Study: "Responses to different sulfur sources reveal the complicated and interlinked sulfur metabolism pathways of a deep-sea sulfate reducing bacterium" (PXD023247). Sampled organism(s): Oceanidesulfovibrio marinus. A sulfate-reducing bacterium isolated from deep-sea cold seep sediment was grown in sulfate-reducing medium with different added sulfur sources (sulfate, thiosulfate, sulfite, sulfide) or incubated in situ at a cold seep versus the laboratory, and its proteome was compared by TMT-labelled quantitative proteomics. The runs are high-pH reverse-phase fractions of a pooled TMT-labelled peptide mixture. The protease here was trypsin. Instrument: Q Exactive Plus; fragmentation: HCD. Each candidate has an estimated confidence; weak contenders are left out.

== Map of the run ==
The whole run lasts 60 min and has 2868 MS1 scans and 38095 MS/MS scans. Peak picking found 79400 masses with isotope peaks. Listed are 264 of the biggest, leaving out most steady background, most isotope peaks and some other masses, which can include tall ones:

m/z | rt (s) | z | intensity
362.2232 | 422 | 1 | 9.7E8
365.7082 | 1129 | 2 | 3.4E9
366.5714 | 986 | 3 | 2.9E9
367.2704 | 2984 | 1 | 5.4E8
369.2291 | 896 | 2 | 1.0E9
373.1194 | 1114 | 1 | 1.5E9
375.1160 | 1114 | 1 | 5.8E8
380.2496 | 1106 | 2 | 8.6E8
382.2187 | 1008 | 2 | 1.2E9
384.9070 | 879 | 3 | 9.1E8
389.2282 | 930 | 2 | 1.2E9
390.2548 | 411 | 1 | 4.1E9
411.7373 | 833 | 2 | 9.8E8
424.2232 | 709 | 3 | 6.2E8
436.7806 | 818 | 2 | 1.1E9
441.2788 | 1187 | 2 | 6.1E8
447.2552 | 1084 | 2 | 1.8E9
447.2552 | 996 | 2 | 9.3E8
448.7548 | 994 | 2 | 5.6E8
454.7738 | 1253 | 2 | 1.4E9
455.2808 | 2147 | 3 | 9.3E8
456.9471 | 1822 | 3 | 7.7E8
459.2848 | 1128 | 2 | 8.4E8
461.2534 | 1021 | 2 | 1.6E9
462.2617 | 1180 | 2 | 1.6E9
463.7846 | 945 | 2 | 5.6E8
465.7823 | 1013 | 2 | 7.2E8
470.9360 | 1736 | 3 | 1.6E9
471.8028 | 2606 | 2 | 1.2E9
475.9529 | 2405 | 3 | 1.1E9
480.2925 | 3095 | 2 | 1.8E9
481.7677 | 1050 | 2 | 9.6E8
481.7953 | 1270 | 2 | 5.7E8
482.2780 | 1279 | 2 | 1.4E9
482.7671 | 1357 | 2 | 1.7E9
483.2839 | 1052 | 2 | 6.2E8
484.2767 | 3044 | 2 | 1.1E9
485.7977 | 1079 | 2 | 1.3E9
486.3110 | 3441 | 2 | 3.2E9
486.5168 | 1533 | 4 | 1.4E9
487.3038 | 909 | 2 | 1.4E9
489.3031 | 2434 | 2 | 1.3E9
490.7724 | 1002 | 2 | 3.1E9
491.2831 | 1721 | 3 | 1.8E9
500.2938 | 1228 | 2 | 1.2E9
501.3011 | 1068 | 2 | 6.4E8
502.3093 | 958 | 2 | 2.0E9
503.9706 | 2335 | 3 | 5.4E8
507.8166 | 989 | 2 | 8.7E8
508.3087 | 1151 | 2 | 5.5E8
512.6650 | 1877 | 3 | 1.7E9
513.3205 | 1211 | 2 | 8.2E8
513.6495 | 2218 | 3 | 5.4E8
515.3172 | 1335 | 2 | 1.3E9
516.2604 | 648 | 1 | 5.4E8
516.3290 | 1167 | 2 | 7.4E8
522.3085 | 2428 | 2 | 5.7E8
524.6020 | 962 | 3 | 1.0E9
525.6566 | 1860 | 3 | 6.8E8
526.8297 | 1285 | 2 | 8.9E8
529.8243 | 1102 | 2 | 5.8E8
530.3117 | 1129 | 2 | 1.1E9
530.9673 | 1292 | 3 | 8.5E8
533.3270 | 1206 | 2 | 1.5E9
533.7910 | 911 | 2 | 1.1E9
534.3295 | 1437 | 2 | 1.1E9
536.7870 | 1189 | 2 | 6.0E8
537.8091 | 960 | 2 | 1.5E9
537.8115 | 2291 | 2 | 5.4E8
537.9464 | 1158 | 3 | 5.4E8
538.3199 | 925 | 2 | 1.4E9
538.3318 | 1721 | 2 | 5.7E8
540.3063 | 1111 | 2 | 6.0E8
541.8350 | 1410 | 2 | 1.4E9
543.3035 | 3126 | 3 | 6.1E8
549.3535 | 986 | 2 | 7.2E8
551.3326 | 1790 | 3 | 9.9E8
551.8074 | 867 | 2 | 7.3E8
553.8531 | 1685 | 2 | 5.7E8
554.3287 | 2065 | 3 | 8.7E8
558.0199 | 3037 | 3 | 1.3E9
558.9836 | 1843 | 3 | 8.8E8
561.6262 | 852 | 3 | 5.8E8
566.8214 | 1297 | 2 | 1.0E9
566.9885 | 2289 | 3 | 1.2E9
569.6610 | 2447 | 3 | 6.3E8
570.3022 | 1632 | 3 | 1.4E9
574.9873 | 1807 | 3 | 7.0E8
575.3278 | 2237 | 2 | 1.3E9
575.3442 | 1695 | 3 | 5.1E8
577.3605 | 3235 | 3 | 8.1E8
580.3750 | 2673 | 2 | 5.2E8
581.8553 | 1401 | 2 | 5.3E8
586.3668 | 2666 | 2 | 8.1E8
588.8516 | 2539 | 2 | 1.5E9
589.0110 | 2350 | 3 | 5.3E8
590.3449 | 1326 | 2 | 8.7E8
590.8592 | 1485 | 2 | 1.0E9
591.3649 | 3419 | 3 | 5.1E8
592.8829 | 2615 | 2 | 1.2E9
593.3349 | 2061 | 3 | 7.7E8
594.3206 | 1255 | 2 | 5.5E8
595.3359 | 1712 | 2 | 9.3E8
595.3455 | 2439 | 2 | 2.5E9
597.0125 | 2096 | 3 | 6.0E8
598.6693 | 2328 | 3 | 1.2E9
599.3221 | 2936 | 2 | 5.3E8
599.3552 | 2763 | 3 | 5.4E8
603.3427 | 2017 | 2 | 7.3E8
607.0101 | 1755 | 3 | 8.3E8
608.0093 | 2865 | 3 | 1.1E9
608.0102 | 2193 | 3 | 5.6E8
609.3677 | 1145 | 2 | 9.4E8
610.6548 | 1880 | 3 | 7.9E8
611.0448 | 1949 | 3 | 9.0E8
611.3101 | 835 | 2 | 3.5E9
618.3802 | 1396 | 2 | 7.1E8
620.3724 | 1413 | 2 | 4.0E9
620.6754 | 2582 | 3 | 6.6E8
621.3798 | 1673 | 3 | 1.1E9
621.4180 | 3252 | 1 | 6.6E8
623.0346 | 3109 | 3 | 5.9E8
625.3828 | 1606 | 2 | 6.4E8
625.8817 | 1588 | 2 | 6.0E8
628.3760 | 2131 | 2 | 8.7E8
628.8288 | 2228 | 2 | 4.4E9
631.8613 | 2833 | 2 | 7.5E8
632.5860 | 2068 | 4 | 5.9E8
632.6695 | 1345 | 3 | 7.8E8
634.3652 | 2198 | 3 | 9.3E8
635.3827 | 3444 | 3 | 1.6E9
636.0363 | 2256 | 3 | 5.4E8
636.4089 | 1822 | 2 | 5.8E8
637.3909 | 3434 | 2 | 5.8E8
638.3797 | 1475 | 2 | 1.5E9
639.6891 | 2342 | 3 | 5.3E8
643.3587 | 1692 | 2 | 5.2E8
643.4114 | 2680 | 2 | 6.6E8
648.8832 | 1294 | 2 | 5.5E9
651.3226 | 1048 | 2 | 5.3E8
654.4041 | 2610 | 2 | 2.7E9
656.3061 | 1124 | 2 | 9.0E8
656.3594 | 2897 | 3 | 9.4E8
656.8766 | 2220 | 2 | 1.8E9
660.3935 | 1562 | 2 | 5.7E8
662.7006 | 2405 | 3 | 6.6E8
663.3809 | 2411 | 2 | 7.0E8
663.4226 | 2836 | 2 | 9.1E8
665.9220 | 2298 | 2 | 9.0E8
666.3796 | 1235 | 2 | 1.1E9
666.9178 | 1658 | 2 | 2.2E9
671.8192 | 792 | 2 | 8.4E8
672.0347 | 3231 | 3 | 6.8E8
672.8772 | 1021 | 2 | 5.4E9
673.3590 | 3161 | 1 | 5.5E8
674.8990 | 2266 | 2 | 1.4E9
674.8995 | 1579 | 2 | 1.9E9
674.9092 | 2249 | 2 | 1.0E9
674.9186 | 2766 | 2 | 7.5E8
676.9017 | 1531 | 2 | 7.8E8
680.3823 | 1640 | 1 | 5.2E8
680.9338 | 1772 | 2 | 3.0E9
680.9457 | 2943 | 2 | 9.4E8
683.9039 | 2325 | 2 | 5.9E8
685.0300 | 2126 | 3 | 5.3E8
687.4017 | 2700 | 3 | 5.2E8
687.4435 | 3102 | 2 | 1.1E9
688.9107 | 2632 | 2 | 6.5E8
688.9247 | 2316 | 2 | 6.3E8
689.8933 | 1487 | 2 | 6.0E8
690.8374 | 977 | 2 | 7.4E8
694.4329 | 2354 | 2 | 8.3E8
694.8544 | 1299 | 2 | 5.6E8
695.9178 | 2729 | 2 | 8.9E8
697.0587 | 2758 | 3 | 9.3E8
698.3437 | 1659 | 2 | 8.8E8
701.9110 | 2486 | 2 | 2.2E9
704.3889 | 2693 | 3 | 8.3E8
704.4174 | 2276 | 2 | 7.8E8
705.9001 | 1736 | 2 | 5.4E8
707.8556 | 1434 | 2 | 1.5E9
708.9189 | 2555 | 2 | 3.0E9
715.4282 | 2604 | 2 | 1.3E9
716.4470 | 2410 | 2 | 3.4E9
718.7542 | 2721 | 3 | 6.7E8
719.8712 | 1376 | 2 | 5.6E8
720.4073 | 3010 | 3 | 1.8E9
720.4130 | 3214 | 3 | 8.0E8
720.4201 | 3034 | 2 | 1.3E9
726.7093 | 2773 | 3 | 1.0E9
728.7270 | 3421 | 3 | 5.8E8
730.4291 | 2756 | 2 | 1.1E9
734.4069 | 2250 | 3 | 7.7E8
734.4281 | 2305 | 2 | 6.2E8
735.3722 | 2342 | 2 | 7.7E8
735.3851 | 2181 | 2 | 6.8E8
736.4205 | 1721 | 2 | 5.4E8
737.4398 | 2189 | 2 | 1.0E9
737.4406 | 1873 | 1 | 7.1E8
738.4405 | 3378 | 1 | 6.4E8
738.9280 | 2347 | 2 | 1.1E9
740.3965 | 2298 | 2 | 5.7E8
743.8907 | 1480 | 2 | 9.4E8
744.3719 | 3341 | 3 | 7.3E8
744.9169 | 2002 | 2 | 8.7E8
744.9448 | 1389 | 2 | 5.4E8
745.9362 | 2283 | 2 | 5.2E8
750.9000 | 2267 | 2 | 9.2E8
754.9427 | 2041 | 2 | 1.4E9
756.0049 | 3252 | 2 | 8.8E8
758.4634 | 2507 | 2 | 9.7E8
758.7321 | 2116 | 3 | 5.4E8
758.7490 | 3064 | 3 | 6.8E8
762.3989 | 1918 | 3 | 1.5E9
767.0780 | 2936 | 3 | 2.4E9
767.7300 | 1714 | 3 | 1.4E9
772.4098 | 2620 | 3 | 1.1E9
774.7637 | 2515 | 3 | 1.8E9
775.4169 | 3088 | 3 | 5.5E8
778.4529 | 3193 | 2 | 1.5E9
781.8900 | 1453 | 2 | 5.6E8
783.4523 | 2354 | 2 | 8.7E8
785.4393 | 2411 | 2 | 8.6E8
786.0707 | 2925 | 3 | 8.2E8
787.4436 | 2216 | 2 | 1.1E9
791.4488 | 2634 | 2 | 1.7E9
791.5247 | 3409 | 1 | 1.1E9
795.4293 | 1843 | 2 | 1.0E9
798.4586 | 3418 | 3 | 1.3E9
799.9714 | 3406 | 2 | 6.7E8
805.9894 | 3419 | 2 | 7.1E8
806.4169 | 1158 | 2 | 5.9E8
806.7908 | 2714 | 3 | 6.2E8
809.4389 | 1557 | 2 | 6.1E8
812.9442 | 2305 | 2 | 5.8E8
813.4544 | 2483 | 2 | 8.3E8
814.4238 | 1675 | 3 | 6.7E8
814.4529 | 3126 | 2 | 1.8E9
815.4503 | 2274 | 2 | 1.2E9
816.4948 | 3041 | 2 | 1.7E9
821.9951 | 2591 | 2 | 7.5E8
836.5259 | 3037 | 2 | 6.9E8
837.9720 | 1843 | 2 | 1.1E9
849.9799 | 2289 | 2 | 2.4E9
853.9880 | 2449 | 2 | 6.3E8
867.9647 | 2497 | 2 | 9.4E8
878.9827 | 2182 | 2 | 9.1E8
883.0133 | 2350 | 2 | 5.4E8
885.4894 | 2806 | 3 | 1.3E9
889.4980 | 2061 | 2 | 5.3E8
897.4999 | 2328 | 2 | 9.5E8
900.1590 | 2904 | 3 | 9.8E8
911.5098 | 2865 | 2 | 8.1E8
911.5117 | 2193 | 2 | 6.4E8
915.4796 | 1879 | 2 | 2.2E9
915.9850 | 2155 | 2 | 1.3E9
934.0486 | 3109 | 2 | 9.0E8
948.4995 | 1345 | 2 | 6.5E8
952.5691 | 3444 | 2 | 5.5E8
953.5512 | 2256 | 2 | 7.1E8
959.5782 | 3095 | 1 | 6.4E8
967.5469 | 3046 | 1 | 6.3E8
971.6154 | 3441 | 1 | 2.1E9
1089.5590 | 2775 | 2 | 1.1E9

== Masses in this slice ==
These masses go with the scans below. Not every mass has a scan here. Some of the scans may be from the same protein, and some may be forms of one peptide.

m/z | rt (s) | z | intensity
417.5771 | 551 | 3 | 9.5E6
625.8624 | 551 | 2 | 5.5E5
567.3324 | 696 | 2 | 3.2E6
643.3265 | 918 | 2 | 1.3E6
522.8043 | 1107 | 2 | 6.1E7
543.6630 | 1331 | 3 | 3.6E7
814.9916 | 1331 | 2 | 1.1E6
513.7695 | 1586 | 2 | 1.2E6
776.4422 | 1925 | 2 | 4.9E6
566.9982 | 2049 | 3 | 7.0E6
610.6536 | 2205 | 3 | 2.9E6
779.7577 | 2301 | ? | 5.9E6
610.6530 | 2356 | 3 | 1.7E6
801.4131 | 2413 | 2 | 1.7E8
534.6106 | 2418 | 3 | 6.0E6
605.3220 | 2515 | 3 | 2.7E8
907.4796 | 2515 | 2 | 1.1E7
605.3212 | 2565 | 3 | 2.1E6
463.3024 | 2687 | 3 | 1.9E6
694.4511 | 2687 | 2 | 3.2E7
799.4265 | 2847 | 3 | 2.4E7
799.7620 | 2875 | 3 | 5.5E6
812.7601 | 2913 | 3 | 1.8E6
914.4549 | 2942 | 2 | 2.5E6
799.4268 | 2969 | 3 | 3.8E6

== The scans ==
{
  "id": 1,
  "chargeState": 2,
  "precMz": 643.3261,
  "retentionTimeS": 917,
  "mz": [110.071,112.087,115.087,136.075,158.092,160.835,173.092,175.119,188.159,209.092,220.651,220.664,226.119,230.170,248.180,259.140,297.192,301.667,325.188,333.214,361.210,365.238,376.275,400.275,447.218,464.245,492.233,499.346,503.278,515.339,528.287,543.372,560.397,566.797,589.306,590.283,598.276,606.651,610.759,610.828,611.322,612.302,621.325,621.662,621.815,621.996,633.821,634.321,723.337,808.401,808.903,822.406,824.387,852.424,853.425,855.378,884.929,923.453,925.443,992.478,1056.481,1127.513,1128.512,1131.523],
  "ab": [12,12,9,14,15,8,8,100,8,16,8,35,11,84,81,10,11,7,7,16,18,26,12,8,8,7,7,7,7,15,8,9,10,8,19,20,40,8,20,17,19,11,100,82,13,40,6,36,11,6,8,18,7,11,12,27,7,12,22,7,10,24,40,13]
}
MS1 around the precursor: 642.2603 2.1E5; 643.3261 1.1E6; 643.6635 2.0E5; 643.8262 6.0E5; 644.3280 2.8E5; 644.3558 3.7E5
Best candidate: (+229.16)-MTC(+57.02)TVTSTR
P(correct): 0.99
Annotated peaks:
112.09,Imm-R-NH3
158.09,y1-NH3
175.12,y1
230.17,whole tag
259.14,y2-NH3
333.21,a1
361.21,b1
447.22,y4-NH3
464.25,y4
634.32,parent-H2O^2+
723.34,b4
822.41,b5
824.39,y7
923.45,b6
925.44,y8
992.48,b7-H2O

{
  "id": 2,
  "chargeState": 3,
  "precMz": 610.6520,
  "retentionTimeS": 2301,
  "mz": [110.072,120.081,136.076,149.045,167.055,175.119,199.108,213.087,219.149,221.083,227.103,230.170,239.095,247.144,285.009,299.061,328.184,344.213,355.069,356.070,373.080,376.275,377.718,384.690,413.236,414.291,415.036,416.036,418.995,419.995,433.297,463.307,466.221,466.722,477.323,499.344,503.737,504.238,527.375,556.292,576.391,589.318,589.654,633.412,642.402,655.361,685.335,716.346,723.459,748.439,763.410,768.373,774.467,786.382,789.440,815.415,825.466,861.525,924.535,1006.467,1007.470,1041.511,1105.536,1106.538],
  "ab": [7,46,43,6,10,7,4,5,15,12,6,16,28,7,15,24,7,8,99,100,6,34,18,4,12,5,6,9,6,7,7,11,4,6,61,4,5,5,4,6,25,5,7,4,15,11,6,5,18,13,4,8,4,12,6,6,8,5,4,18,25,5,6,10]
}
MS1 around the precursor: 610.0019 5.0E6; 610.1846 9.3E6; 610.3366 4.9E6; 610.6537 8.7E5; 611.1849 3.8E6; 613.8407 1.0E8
Best candidate: (+229.16)-ALLDM(+15.99)PEVQEHFR
P(correct): 0.70
Annotated peaks:
110.07,Imm-H
120.08,Imm-F
175.12,y1
230.17,whole tag
414.29,b2
527.38,b3
589.32,parent-CH4SO^3+
589.65,parent-CH4SO^3+ 13C
642.40,b4
716.35,y5
789.44,b5
815.42,y6
1041.51,y8

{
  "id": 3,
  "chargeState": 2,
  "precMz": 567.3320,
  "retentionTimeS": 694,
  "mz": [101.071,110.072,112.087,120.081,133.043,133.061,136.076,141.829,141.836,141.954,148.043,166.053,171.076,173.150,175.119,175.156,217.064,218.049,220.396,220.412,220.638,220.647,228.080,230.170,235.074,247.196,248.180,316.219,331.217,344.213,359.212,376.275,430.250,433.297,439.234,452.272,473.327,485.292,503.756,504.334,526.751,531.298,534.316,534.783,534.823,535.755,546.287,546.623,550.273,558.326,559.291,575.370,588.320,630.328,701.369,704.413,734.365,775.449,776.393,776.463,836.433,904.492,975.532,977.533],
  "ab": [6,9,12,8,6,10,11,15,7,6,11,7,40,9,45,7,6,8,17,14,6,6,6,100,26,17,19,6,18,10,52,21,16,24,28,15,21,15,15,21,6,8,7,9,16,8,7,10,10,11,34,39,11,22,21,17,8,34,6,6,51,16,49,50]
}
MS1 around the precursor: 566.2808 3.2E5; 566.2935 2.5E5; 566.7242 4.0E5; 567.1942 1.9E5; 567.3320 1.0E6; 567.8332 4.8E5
Best candidate: (+229.16)-EAEAAGK(+229.16)
P(correct): 0.99
Annotated peaks:
230.17,whole tag
331.22,a1
359.21,b1
376.28,y1
430.25,b2
433.30,y2
504.33,y3
531.30,a3
558.33,parent-H2O^2+
559.29,b3
575.37,y4
630.33,b4
701.37,b5
704.41,y5
775.45,y6

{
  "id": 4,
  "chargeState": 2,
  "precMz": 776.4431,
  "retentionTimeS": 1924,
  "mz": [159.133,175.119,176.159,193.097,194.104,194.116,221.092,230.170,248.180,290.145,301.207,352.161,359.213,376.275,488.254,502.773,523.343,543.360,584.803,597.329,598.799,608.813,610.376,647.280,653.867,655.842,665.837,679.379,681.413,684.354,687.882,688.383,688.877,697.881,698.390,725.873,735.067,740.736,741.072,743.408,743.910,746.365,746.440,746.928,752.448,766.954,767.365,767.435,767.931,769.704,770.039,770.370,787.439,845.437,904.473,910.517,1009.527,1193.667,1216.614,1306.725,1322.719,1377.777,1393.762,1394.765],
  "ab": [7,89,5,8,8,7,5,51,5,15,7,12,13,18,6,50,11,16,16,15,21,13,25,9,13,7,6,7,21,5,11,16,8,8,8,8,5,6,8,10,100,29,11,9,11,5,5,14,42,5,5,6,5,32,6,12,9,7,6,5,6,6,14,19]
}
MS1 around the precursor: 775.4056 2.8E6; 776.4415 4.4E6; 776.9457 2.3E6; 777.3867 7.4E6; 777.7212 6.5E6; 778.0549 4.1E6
Best candidate: no confident match

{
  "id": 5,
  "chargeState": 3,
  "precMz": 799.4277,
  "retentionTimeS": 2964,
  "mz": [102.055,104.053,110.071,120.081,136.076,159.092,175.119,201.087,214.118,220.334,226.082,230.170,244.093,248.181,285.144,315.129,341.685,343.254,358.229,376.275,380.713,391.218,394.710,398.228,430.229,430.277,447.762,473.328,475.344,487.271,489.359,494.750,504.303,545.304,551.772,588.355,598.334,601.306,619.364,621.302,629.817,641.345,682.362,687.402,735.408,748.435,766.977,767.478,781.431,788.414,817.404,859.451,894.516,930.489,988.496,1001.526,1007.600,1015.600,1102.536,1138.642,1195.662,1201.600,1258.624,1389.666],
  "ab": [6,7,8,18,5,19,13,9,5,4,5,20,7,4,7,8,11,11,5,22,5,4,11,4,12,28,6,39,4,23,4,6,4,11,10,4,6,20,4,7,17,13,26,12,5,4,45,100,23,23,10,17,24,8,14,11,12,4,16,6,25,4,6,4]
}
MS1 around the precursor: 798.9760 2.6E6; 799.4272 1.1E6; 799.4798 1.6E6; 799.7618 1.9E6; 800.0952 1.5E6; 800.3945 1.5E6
Best candidate: (+229.16)-QEPGFAENVGMILVHN(+0.98)GVVR
P(correct): 0.99
Annotated peaks:
102.06,Imm-E
104.05,Imm-M
110.07,Imm-H
120.08,Imm-F
175.12,y1
201.09,internal AE
214.12,internal NV
226.08,internal EN-H2O
230.17,whole tag
244.09,internal EN
315.13,internal AEN
341.69,y6^2+
358.23,b1
391.22,y7^2+
430.28,y4
447.76,y8^2+
487.27,b2
504.30,y9^2+
545.30,y5
598.33,y11^2+
641.35,b4
682.36,y6
781.43,y7
788.41,b5
859.45,b6
894.52,y8
988.50,b7
1007.60,y9
1102.54,b8
1138.64,y10
1195.66,y11
1201.60,b9
1258.62,b10
1389.67,b11

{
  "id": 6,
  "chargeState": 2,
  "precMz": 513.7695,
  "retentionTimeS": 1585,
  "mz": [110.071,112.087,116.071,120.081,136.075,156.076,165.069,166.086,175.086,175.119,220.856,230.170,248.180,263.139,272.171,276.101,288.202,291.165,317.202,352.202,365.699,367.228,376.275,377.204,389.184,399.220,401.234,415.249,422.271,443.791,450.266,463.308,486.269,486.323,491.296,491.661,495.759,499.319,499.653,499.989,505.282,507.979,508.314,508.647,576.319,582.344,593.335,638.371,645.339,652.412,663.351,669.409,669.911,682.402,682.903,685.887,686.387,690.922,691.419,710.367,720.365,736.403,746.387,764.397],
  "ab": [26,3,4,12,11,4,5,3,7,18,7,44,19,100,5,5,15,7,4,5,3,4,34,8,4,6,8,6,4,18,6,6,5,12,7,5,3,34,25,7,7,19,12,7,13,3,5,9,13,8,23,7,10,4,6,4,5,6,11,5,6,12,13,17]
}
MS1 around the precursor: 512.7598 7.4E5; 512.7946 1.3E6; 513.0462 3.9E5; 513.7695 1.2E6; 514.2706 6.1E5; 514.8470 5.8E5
Best candidate: (+229.16)-STSASTPF
P(correct): 0.99
Annotated peaks:
120.08,Imm-F
166.09,y1
230.17,whole tag
263.14,y2
317.20,b1
505.28,b3
576.32,b4
645.34,b5-H2O
663.35,b5
736.40,a6
746.39,b6-H2O
764.40,b6

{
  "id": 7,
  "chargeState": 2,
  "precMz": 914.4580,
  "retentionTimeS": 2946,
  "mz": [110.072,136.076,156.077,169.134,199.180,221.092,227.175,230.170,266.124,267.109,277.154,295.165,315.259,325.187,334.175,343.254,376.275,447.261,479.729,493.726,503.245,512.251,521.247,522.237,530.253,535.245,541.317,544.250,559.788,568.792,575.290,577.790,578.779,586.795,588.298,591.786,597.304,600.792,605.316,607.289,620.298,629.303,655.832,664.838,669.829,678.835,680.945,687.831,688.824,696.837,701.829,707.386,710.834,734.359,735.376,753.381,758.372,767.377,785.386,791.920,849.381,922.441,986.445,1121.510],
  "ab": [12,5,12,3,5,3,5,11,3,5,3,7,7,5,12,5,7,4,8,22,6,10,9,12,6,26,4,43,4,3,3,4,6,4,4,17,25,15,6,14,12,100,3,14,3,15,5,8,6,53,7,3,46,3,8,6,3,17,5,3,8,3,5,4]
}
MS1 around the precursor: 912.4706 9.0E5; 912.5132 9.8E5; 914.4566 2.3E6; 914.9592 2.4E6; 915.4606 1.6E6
Best candidate: (+229.16)-IM(+15.99)DEDHTLGYLLY
P(correct): 0.99
Annotated peaks:
110.07,Imm-H
136.08,Imm-Y
199.18,internal LL-CO
221.09,internal GY
227.18,internal LL
230.17,whole tag
277.15,y2-H2O
295.17,y2
315.26,a1
334.18,internal LGY
343.25,b1
447.26,internal LGYL
493.73,b6^2+
535.25,b7-H2O^2+
541.32,b3-CH4SO
544.25,b7^2+
591.79,b8-H2O^2+
600.79,b8^2+
605.32,b3
620.30,b9-H2O^2+
629.30,b9^2+
701.83,b10-H2O^2+
710.83,b10^2+
734.36,b4
758.37,b11-H2O^2+
767.38,b11^2+
785.39,b5-CH4SO
849.38,b5
922.44,b6-CH4SO
986.45,b6

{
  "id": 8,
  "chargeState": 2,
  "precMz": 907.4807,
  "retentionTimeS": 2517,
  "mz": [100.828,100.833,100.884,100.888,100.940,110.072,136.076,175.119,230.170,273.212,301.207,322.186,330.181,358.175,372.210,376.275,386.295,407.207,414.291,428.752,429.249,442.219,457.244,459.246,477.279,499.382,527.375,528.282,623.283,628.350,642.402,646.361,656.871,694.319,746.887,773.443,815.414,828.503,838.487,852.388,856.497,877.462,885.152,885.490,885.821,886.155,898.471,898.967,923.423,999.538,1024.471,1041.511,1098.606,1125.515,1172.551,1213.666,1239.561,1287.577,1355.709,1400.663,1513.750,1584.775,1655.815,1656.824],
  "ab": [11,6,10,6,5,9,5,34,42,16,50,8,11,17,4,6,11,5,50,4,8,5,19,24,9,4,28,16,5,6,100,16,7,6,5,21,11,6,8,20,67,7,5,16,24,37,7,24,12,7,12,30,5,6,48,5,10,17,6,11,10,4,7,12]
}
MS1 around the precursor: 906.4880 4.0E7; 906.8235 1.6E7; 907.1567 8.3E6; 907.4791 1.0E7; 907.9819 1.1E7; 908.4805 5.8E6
Best candidate: (+229.16)-ALLDMPEVQEHFR
P(correct): 0.99
Annotated peaks:
110.07,Imm-H
175.12,y1
230.17,whole tag
273.21,a1
301.21,b1
322.19,y2
386.30,a2
414.29,b2
442.22,y3-NH3
459.25,y3
499.38,a3
527.38,b3
642.40,b4
746.89,b11^2+
773.44,b5
815.41,y6
898.47,parent-H2O^2+
898.97,parent-NH3^2+
999.54,b7
1041.51,y8
1098.61,b8
1172.55,y9
1287.58,y10
1355.71,b10
1400.66,y11
1513.75,y12

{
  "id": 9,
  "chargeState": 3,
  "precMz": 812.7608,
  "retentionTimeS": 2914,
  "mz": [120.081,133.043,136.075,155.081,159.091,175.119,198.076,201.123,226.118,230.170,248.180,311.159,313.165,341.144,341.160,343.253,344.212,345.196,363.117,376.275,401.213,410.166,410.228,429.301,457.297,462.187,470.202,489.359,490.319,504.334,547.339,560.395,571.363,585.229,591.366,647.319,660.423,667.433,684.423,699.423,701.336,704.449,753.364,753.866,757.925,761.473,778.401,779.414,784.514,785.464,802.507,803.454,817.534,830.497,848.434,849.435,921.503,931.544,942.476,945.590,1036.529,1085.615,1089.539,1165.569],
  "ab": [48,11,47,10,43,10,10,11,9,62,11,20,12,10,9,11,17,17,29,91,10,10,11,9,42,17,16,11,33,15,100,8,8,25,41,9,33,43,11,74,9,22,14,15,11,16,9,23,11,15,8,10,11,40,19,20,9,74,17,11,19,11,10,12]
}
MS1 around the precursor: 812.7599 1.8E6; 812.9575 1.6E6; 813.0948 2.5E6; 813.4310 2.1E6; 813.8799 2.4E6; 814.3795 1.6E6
Best candidate: (+229.16)-NLPIYTPGWEDC(+57.02)TLGNK(+229.16)
P(correct): 0.99
Annotated peaks:
133.04,Imm-C(cam)
136.08,Imm-Y
155.08,internal PG
159.09,Imm-W
230.17,whole tag
341.16,internal PGW
344.21,b1
376.28,y1
429.30,a2
457.30,b2
470.20,internal PGWE
490.32,y2
547.34,y3
585.23,internal PGWED
660.42,y4
667.43,b4
753.36,y11^2+
753.87,y11^2+ 13C
761.47,y5
830.50,b5
921.50,y6
931.54,b6
1036.53,y7
1085.62,b8
1165.57,y8

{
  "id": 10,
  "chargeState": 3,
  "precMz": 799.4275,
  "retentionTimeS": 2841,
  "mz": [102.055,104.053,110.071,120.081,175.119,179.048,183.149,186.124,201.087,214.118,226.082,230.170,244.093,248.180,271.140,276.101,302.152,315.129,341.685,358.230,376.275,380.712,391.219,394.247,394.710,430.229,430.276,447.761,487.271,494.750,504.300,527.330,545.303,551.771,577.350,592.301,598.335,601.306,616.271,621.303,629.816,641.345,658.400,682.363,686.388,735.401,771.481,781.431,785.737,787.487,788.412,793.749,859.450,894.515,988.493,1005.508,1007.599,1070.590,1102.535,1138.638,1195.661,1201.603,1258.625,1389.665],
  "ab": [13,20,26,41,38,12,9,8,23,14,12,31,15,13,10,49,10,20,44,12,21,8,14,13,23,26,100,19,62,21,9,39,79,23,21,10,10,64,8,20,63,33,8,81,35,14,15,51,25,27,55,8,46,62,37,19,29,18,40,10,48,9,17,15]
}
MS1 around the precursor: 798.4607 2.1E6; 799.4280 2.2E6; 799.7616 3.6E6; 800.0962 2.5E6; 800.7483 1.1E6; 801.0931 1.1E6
The same precursor as scan 5, but 2 min earlier. Recurring here: scan 5's y7^2+, y8, y8^2+, y9, y9^2+, y10, y11 and y11^2+.
Best candidate: (+229.16)-QEPGFAENVGMILVHN(+0.98)GVVR
P(correct): 0.99
Annotated peaks:
102.06,Imm-E
104.05,Imm-M
110.07,Imm-H
120.08,Imm-F
175.12,y1
186.12,internal NV-CO
201.09,internal AE
214.12,internal NV
226.08,internal EN-H2O
230.17,whole tag
244.09,internal EN
271.14,internal NVG
302.15,internal GMI
315.13,internal AEN
341.69,y6^2+
358.23,b1
391.22,y7^2+
430.28,y4
447.76,y8^2+
487.27,b2
504.30,y9^2+
545.30,y5
598.34,y11^2+
616.27,internal PGFAEN
641.35,b4
682.36,y6
781.43,y7
788.41,b5
793.75,parent-NH3^3+
859.45,b6
894.52,y8
988.49,b7
1007.60,y9
1102.54,b8
1138.64,y10
1195.66,y11
1201.60,b9
1258.63,b10
1389.67,b11

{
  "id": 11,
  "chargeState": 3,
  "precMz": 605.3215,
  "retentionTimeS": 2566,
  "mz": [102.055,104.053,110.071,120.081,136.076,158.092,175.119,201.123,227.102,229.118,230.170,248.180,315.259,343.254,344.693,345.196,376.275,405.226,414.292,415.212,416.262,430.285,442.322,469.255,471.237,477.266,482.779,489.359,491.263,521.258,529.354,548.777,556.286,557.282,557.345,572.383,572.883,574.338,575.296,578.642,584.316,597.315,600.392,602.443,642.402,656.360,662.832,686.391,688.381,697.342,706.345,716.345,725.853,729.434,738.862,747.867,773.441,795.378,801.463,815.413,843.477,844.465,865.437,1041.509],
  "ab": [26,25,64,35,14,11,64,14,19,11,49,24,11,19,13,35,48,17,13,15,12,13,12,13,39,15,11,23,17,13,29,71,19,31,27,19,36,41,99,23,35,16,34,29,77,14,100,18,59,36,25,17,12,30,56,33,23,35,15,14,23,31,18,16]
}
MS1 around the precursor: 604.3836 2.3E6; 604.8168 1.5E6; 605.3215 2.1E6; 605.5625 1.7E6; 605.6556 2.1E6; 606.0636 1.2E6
Same neutral mass as scan 8, at another charge. Recurring here: scan 8's b2, b4, b5, y1, y6 and y8.
Best candidate: (+229.16)-ALLDMPEVQEHFR
P(correct): 0.98
Annotated peaks:
102.06,Imm-E
104.05,Imm-M
110.07,Imm-H
120.08,Imm-F
158.09,y1-NH3
175.12,y1
230.17,whole tag
414.29,b2
521.26,y8^2+
642.40,b4
716.35,y5
773.44,b5
815.41,y6
1041.51,y8

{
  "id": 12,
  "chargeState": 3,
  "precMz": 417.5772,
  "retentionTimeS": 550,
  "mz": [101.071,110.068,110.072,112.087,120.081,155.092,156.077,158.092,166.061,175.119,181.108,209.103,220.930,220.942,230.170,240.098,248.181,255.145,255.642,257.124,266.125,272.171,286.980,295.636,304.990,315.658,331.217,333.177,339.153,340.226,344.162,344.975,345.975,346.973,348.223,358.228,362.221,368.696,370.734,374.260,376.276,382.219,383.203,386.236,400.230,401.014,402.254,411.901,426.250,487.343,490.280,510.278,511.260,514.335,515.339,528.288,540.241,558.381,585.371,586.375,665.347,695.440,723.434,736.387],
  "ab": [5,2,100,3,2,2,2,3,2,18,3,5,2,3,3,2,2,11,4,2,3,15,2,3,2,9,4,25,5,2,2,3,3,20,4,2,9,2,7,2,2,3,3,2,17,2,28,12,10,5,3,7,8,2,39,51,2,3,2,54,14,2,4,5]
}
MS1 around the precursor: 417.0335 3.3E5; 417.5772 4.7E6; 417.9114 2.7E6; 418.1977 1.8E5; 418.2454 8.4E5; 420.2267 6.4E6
Best candidate: (+229.16)-TALAHQQPR
P(correct): 0.99
Annotated peaks:
101.07,Imm-Q
110.07,Imm-H
112.09,Imm-R-NH3
158.09,y1-NH3
175.12,y1
181.11,internal AH-CO
209.10,internal AH
230.17,whole tag
255.15,y2-NH3
257.12,internal QQ
266.13,internal HQ
272.17,y2
331.22,b1
333.18,y5^2+
362.22,b5^2+
368.70,y6^2+
374.26,a2
382.22,y3-H2O
383.20,y3-NH3
400.23,y3
402.25,b2
411.90,parent-NH3^3+
426.25,b6^2+
487.34,a3
490.28,b7^2+
510.28,y4-H2O
511.26,y4-NH3
515.34,b3
528.29,y4
558.38,a4
586.38,b4
665.35,y5
695.44,a5
723.43,b5
736.39,y6

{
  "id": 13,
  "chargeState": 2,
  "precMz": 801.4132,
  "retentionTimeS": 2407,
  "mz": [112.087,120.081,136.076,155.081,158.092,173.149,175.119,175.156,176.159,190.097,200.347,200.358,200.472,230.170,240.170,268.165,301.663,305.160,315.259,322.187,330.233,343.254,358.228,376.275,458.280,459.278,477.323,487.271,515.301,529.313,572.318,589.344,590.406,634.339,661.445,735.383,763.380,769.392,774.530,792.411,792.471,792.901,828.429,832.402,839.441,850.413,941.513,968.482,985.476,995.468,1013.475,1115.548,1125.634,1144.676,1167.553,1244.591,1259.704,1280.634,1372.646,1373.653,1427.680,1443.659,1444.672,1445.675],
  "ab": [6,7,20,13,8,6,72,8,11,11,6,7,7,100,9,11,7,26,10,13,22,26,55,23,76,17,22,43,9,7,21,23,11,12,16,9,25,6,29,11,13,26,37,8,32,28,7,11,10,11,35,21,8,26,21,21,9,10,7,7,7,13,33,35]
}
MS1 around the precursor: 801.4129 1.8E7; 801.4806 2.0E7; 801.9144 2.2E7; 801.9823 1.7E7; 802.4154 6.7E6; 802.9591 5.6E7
Best candidate: (+229.16)-QEFESYPGIFR
P(correct): 0.99
Annotated peaks:
112.09,Imm-R-NH3
120.08,Imm-F
136.08,Imm-Y
155.08,internal PG
158.09,y1-NH3
175.12,y1
230.17,whole tag
268.17,internal PGI
305.16,y2-NH3
322.19,y2
330.23,a1
358.23,b1
459.28,a2
487.27,b2
572.32,y5-NH3
589.34,y5
634.34,b3
735.38,y6-NH3
763.38,b4
792.41,parent-H2O^2+
792.90,parent-NH3^2+
832.40,b5-H2O
839.44,y7
850.41,b5
968.48,y8
985.48,a6
995.47,b6-H2O
1013.48,b6
1115.55,y9
1167.55,b8
1244.59,y10
1280.63,b9

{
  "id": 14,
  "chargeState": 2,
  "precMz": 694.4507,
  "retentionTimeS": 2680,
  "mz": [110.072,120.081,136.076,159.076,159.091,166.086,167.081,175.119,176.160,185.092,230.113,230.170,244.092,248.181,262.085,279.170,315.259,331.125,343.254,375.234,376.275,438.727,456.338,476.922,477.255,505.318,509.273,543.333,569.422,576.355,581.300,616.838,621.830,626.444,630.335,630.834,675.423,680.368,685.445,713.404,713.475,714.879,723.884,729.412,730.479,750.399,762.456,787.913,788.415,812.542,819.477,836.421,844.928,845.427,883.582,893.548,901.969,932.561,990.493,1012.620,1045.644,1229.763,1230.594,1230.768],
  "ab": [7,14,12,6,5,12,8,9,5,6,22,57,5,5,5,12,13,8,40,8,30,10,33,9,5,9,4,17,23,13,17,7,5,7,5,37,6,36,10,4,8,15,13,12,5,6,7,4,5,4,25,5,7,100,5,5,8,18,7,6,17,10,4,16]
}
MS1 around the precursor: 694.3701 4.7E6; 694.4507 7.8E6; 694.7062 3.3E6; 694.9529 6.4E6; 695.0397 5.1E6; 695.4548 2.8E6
Best candidate: (+229.16)-LLLGSVAEK(+229.16)
P(correct): 0.99
Annotated peaks:
230.17,whole tag
315.26,a1
343.25,b1
376.28,y1
456.34,b2
505.32,y2
569.42,b3
576.36,y3
626.44,b4
675.42,y4
685.45,parent-H2O^2+
713.48,b5
762.46,y5
812.54,b6
819.48,y6
883.58,b7
932.56,y7
1012.62,b8
1045.64,y8

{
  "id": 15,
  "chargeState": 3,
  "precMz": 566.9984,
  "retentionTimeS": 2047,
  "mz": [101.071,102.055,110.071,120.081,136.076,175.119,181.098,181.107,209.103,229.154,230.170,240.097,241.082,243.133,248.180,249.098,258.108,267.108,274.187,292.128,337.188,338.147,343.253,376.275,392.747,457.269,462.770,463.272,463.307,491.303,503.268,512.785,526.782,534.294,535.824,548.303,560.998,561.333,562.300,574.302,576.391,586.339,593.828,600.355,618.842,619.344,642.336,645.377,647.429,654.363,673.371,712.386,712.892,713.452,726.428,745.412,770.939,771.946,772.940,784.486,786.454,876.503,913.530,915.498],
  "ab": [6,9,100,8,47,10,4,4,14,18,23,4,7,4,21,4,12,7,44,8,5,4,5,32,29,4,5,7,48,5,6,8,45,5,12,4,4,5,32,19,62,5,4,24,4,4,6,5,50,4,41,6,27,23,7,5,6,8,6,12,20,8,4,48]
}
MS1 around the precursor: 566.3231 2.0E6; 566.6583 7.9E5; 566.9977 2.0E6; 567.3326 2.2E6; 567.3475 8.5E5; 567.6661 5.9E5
Best candidate: (+229.16)-SGEAVLEHALSK(+229.16)
P(correct): 0.99
Annotated peaks:
102.06,Imm-E
110.07,Imm-H
181.11,internal HA-CO
209.10,internal HA
230.17,whole tag
240.10,internal GEA-H2O
243.13,internal LE
249.10,internal EH-H2O
258.11,internal GEA
267.11,internal EH
338.15,internal EHA
376.28,y1
392.75,y5^2+
457.27,y6^2+
463.31,y2
503.27,b3
526.78,b8^2+
561.00,parent-H2O^3+
561.33,parent-H2O^3+ 13C
562.30,b9^2+
574.30,b4
576.39,y3
618.84,b10^2+
619.34,b10^2+ 13C
645.38,a5
647.43,y4
673.37,b5
784.49,y5
786.45,b6
913.53,y6
915.50,b7

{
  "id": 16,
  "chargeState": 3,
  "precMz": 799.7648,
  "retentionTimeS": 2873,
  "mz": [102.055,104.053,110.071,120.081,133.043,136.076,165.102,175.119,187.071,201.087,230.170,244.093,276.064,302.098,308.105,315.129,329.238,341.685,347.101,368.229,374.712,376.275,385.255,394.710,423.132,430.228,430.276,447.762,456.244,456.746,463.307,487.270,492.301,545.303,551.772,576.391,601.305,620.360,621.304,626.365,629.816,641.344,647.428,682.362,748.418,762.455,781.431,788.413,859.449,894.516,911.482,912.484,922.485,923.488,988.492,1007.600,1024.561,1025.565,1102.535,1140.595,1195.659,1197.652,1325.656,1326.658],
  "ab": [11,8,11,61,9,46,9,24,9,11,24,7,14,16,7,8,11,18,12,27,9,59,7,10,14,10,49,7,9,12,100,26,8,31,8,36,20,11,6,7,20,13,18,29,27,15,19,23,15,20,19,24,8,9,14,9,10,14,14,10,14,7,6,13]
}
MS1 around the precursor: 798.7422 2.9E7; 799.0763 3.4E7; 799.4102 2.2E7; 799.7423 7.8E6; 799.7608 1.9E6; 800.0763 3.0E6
Best candidate: (+229.16)-QEPGFAENVGMILVHN(+0.98)GVVR as its M+1 isotope
P(correct): 0.90
Annotated peaks:
102.06,Imm-E
104.05,Imm-M
110.07,Imm-H
120.08,Imm-F
175.12,y1
230.17,whole tag
315.13,internal AEN
341.69,y6^2+
430.28,y4
447.76,y8^2+
487.27,b2
545.30,y5
641.34,b4
682.36,y6
781.43,y7
788.41,b5
859.45,b6
894.52,y8
988.49,b7
1007.60,y9
1102.54,b8
1195.66,y11

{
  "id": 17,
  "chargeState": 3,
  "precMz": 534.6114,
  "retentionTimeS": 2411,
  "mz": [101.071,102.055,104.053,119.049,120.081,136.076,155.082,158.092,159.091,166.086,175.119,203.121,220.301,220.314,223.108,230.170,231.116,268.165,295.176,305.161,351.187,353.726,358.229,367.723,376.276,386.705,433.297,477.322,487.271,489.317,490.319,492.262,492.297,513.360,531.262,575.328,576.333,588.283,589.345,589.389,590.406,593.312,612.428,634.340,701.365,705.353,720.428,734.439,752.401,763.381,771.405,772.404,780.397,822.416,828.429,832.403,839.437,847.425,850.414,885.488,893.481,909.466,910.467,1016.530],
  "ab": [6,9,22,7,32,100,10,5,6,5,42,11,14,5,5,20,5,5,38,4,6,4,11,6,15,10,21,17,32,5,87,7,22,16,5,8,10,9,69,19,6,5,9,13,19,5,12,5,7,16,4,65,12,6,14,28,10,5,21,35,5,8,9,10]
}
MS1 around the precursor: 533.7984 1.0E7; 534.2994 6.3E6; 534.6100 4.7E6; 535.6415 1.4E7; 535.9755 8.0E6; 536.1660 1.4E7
The same neutral mass as scan 13, in a different charge state and at about the same time. The peaks in common include scan 13's b1, b2, b3, b4, b5, y1, y5 and y7.
Best candidate: (+229.16)-QEFESYPGIFR
P(correct): 0.99
Annotated peaks:
101.07,Imm-Q
102.06,Imm-E
120.08,Imm-F
136.08,Imm-Y
155.08,internal PG
158.09,y1-NH3
175.12,y1
230.17,whole tag
268.17,internal PGI
295.18,y5^2+
305.16,y2-NH3
358.23,b1
487.27,b2
492.30,y4
589.35,y5
634.34,b3
752.40,y6
763.38,b4
822.42,y7-NH3
832.40,b5-H2O
839.44,y7
850.41,b5

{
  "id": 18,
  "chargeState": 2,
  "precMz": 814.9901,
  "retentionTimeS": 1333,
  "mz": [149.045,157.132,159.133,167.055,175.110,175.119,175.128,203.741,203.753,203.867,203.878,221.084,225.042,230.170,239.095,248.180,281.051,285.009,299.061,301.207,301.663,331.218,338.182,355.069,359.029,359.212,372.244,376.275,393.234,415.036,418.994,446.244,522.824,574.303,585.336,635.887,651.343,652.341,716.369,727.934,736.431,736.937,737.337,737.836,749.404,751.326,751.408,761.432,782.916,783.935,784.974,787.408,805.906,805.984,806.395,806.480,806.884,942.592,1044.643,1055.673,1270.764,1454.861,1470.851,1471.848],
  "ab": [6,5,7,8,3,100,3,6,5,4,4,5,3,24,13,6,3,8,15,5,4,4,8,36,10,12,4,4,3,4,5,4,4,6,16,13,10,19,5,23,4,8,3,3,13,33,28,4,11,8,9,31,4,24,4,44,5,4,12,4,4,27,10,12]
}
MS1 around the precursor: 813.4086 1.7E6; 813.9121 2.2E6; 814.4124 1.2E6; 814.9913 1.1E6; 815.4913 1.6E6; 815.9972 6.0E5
Best candidate: (+229.16)-ESQLK(+229.16)PVVDR
P(correct): 0.99
Annotated peaks:
175.12,y1
230.17,whole tag
331.22,a1
359.21,b1
446.24,b2
522.82,b5^2+
574.30,b3
585.34,y5
635.89,y9^2+
727.93,b9^2+
805.98,parent-H2O^2+
806.48,parent-NH3^2+
942.59,y6
1044.64,b5
1055.67,y7
1270.76,y9
1454.86,b9

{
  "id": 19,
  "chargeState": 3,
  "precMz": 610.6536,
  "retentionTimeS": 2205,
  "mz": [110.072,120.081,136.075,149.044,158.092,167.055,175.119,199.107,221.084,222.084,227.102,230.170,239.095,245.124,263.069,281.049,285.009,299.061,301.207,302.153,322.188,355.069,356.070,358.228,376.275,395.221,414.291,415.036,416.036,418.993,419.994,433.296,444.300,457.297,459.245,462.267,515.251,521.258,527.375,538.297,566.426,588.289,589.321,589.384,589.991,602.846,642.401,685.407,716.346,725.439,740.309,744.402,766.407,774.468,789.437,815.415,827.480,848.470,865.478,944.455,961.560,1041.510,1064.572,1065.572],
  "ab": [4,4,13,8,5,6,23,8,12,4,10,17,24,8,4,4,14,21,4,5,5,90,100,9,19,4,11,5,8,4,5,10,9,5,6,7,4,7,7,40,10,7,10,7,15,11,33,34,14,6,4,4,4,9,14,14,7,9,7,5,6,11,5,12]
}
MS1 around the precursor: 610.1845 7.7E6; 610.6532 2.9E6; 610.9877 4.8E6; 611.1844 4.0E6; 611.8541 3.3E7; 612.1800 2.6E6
Compared with scan 8, this peptide measures about 15.99 Da heavier. The peaks in common include that scan's b2, b3, b4, y1, y2, y3, y6 and y8. Shifted by that mass: that scan's b5 to 789.44.
Best candidate: (+229.16)-ALLDM(+15.99)PEVQEHFR
P(correct): 0.99
Annotated peaks:
110.07,Imm-H
120.08,Imm-F
158.09,y1-NH3
175.12,y1
230.17,whole tag
301.21,b1
322.19,y2
414.29,b2
459.25,y3
521.26,y8^2+
527.38,b3
588.29,y4
589.32,parent-CH4SO^3+
642.40,b4
716.35,y5
725.44,b5-CH4SO
789.44,b5
815.42,y6
944.46,y7
1041.51,y8

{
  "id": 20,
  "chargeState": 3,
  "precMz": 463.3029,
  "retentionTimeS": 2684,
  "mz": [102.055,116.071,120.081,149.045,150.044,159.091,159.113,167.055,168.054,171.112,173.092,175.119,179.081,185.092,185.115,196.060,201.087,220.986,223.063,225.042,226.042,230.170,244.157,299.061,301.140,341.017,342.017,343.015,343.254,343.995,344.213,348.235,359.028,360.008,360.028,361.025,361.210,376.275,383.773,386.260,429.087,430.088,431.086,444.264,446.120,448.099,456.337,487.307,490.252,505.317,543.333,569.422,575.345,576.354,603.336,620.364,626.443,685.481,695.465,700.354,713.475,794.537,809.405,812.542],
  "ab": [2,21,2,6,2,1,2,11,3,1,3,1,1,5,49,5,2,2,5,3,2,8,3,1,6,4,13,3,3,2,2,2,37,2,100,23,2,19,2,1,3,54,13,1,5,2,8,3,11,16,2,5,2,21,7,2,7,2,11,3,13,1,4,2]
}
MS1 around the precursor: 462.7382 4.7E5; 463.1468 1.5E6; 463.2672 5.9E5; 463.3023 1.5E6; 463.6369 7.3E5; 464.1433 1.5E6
The same neutral mass as scan 14, in a different charge state and at about the same time. The peaks in common include that scan's b2, b3, b4, b5, b6, y1, y2 and y3.
Best candidate: (+229.16)-LLLGSVAEK(+229.16)
P(correct): 0.99
Annotated peaks:
102.06,Imm-E
230.17,whole tag
244.16,y2-H2O^2+
343.25,b1
376.28,y1
456.34,b2
487.31,y2-H2O
505.32,y2
569.42,b3
576.35,y3
626.44,b4
685.48,a5
695.47,b5-H2O
713.48,b5
794.54,b6-H2O
812.54,b6

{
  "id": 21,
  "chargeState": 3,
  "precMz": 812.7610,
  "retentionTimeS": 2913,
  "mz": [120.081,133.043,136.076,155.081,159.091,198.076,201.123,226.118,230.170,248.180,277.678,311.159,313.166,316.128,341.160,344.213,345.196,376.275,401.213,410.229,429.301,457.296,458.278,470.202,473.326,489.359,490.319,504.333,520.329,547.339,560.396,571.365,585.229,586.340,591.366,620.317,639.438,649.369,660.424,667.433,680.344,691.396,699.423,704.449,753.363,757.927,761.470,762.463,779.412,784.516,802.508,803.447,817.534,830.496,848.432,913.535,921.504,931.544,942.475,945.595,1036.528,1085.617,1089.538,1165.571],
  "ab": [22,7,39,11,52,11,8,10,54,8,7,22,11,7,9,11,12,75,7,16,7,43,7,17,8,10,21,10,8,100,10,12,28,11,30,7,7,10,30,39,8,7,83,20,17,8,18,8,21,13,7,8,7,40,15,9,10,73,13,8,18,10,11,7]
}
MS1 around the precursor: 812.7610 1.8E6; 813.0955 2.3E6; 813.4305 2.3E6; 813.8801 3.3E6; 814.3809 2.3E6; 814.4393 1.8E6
The same precursor as scan 9 and at about the same time. Recurring here: scan 9's y2, y3, y4, y5, y6, y7, y8 and y11^2+.
Best candidate: (+229.16)-NLPIYTPGWEDC(+57.02)TLGNK(+229.16)
P(correct): 0.99
Annotated peaks:
133.04,Imm-C(cam)
136.08,Imm-Y
155.08,internal PG
159.09,Imm-W
230.17,whole tag
316.13,internal WE
341.16,internal PGW
344.21,b1
376.28,y1
429.30,a2
457.30,b2
470.20,internal PGWE
490.32,y2
547.34,y3
585.23,internal PGWED
639.44,a4
660.42,y4
667.43,b4
753.36,y11^2+
761.47,y5
830.50,b5
913.54,b6-H2O
921.50,y6
931.54,b6
1036.53,y7
1085.62,b8
1165.57,y8

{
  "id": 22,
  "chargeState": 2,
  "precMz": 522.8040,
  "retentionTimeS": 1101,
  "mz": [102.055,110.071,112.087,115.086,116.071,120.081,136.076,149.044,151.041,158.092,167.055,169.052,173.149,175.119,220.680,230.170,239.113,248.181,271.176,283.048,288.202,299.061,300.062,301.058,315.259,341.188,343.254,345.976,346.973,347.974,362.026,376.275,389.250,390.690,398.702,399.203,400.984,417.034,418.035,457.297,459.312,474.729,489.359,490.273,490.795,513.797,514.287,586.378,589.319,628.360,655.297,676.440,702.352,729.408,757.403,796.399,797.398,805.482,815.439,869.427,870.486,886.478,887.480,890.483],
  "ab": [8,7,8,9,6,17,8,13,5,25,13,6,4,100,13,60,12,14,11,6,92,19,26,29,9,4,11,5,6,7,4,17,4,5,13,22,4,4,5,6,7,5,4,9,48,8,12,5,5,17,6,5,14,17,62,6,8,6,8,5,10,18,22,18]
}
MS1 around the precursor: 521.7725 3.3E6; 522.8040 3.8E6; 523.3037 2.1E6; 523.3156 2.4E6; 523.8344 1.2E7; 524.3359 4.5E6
Best candidate: (+229.16)-INGNELR
P(correct): 0.55
Annotated peaks:
102.06,Imm-E
112.09,Imm-R-NH3
158.09,y1-NH3
175.12,y1
230.17,whole tag
271.18,y2-NH3
288.20,y2
315.26,a1
343.25,b1
457.30,b2
513.80,parent-H2O^2+
514.29,parent-NH3^2+
628.36,b4
702.35,y6
729.41,a5
757.40,b5
870.49,b6

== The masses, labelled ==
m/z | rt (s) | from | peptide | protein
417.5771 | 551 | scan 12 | (+229.16)-TALAHQQPR | Cyclic nucleotide-binding domain-containing protein (A0ABX6NDD5)
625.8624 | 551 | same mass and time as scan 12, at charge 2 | (+229.16)-TALAHQQPR | Cyclic nucleotide-binding domain-containing protein (A0ABX6NDD5)
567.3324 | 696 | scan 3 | (+229.16)-EAEAAGK(+229.16) | Deoxyhypusine synthase (A0A6P1ZAN3)
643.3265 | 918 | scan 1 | (+229.16)-MTC(+57.02)TVTSTR | Glycosyltransferase family 1 protein (A0ABX6ND13)
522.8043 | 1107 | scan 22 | (+229.16)-INGNELR (uncertain) | Cyclic nucleotide-binding domain-containing protein (A0ABX6NDD5), if the peptide is right
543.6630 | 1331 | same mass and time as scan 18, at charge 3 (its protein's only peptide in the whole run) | (+229.16)-ESQLK(+229.16)PVVDR | hpt (rests on one peptide)
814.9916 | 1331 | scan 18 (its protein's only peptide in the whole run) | (+229.16)-ESQLK(+229.16)PVVDR | hpt (rests on one peptide)
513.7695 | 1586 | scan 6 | (+229.16)-STSASTPF | Glycosyltransferase family 1 protein (A0ABX6ND13)
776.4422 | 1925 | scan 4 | no label | -
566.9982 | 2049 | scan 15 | (+229.16)-SGEAVLEHALSK(+229.16) | Cyclic nucleotide-binding domain-containing protein (A0ABX6NDD5)
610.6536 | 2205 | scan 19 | (+229.16)-ALLDM(+15.99)PEVQEHFR | Deoxyhypusine synthase (A0A6P1ZAN3)
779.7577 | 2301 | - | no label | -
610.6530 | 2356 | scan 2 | (+229.16)-ALLDM(+15.99)PEVQEHFR (uncertain) | Deoxyhypusine synthase (A0A6P1ZAN3), if the peptide is right
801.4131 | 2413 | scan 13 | (+229.16)-QEFESYPGIFR | Molybdopterin synthase catalytic subunit (A0A6P1ZF45)
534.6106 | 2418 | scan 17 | (+229.16)-QEFESYPGIFR | Molybdopterin synthase catalytic subunit (A0A6P1ZF45)
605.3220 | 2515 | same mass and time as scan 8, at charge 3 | (+229.16)-ALLDMPEVQEHFR | Deoxyhypusine synthase (A0A6P1ZAN3)
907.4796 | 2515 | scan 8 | (+229.16)-ALLDMPEVQEHFR | Deoxyhypusine synthase (A0A6P1ZAN3)
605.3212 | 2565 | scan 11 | (+229.16)-ALLDMPEVQEHFR | Deoxyhypusine synthase (A0A6P1ZAN3)
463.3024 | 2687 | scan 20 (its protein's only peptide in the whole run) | (+229.16)-LLLGSVAEK(+229.16) | Universal stress protein (A0A6P1ZG32) (rests on one peptide)
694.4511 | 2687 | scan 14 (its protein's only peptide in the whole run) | (+229.16)-LLLGSVAEK(+229.16) | Universal stress protein (A0A6P1ZG32) (rests on one peptide)
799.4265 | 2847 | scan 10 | (+229.16)-QEPGFAENVGMILVHN(+0.98)GVVR | Molybdopterin synthase catalytic subunit (A0A6P1ZF45)
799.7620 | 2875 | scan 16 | (+229.16)-QEPGFAENVGMILVHN(+0.98)GVVR as its M+1 isotope | Molybdopterin synthase catalytic subunit (A0A6P1ZF45)
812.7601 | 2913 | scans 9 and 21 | (+229.16)-NLPIYTPGWEDC(+57.02)TLGNK(+229.16) | Deoxyhypusine synthase (A0A6P1ZAN3)
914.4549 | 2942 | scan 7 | (+229.16)-IM(+15.99)DEDHTLGYLLY | Cyclic nucleotide-binding domain-containing protein (A0ABX6NDD5)
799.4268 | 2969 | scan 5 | (+229.16)-QEPGFAENVGMILVHN(+0.98)GVVR | Molybdopterin synthase catalytic subunit (A0A6P1ZF45)

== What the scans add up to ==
- Scans 1 and 6: 2 peptides of Glycosyltransferase family 1 protein (E8L03_05910, A0ABX6ND13). These scans cover residues 4-11 and 167-175 of its 403 residues.
- Scans 3, 8, 9, 11, 19 and 21: 3 peptides of Deoxyhypusine synthase (DQK91_21460, A0A6P1ZAN3). These scans cover residues 134-140, 150-162 and 177-193 of its 323 residues. Scan 2 may belong here too.
- Scans 5, 10, 13, 16 and 17: 2 peptides of Molybdopterin synthase catalytic subunit (DQK91_15015, A0A6P1ZF45). These scans cover residues 12-31 and 58-68 of its 121 residues.
- Scans 7, 12 and 15: 3 peptides of Cyclic nucleotide-binding domain-containing protein (E8L03_01095, A0ABX6NDD5). These scans cover residues 53-64, 82-90 and 113-125 of its 157 residues. Scan 22 may belong here too.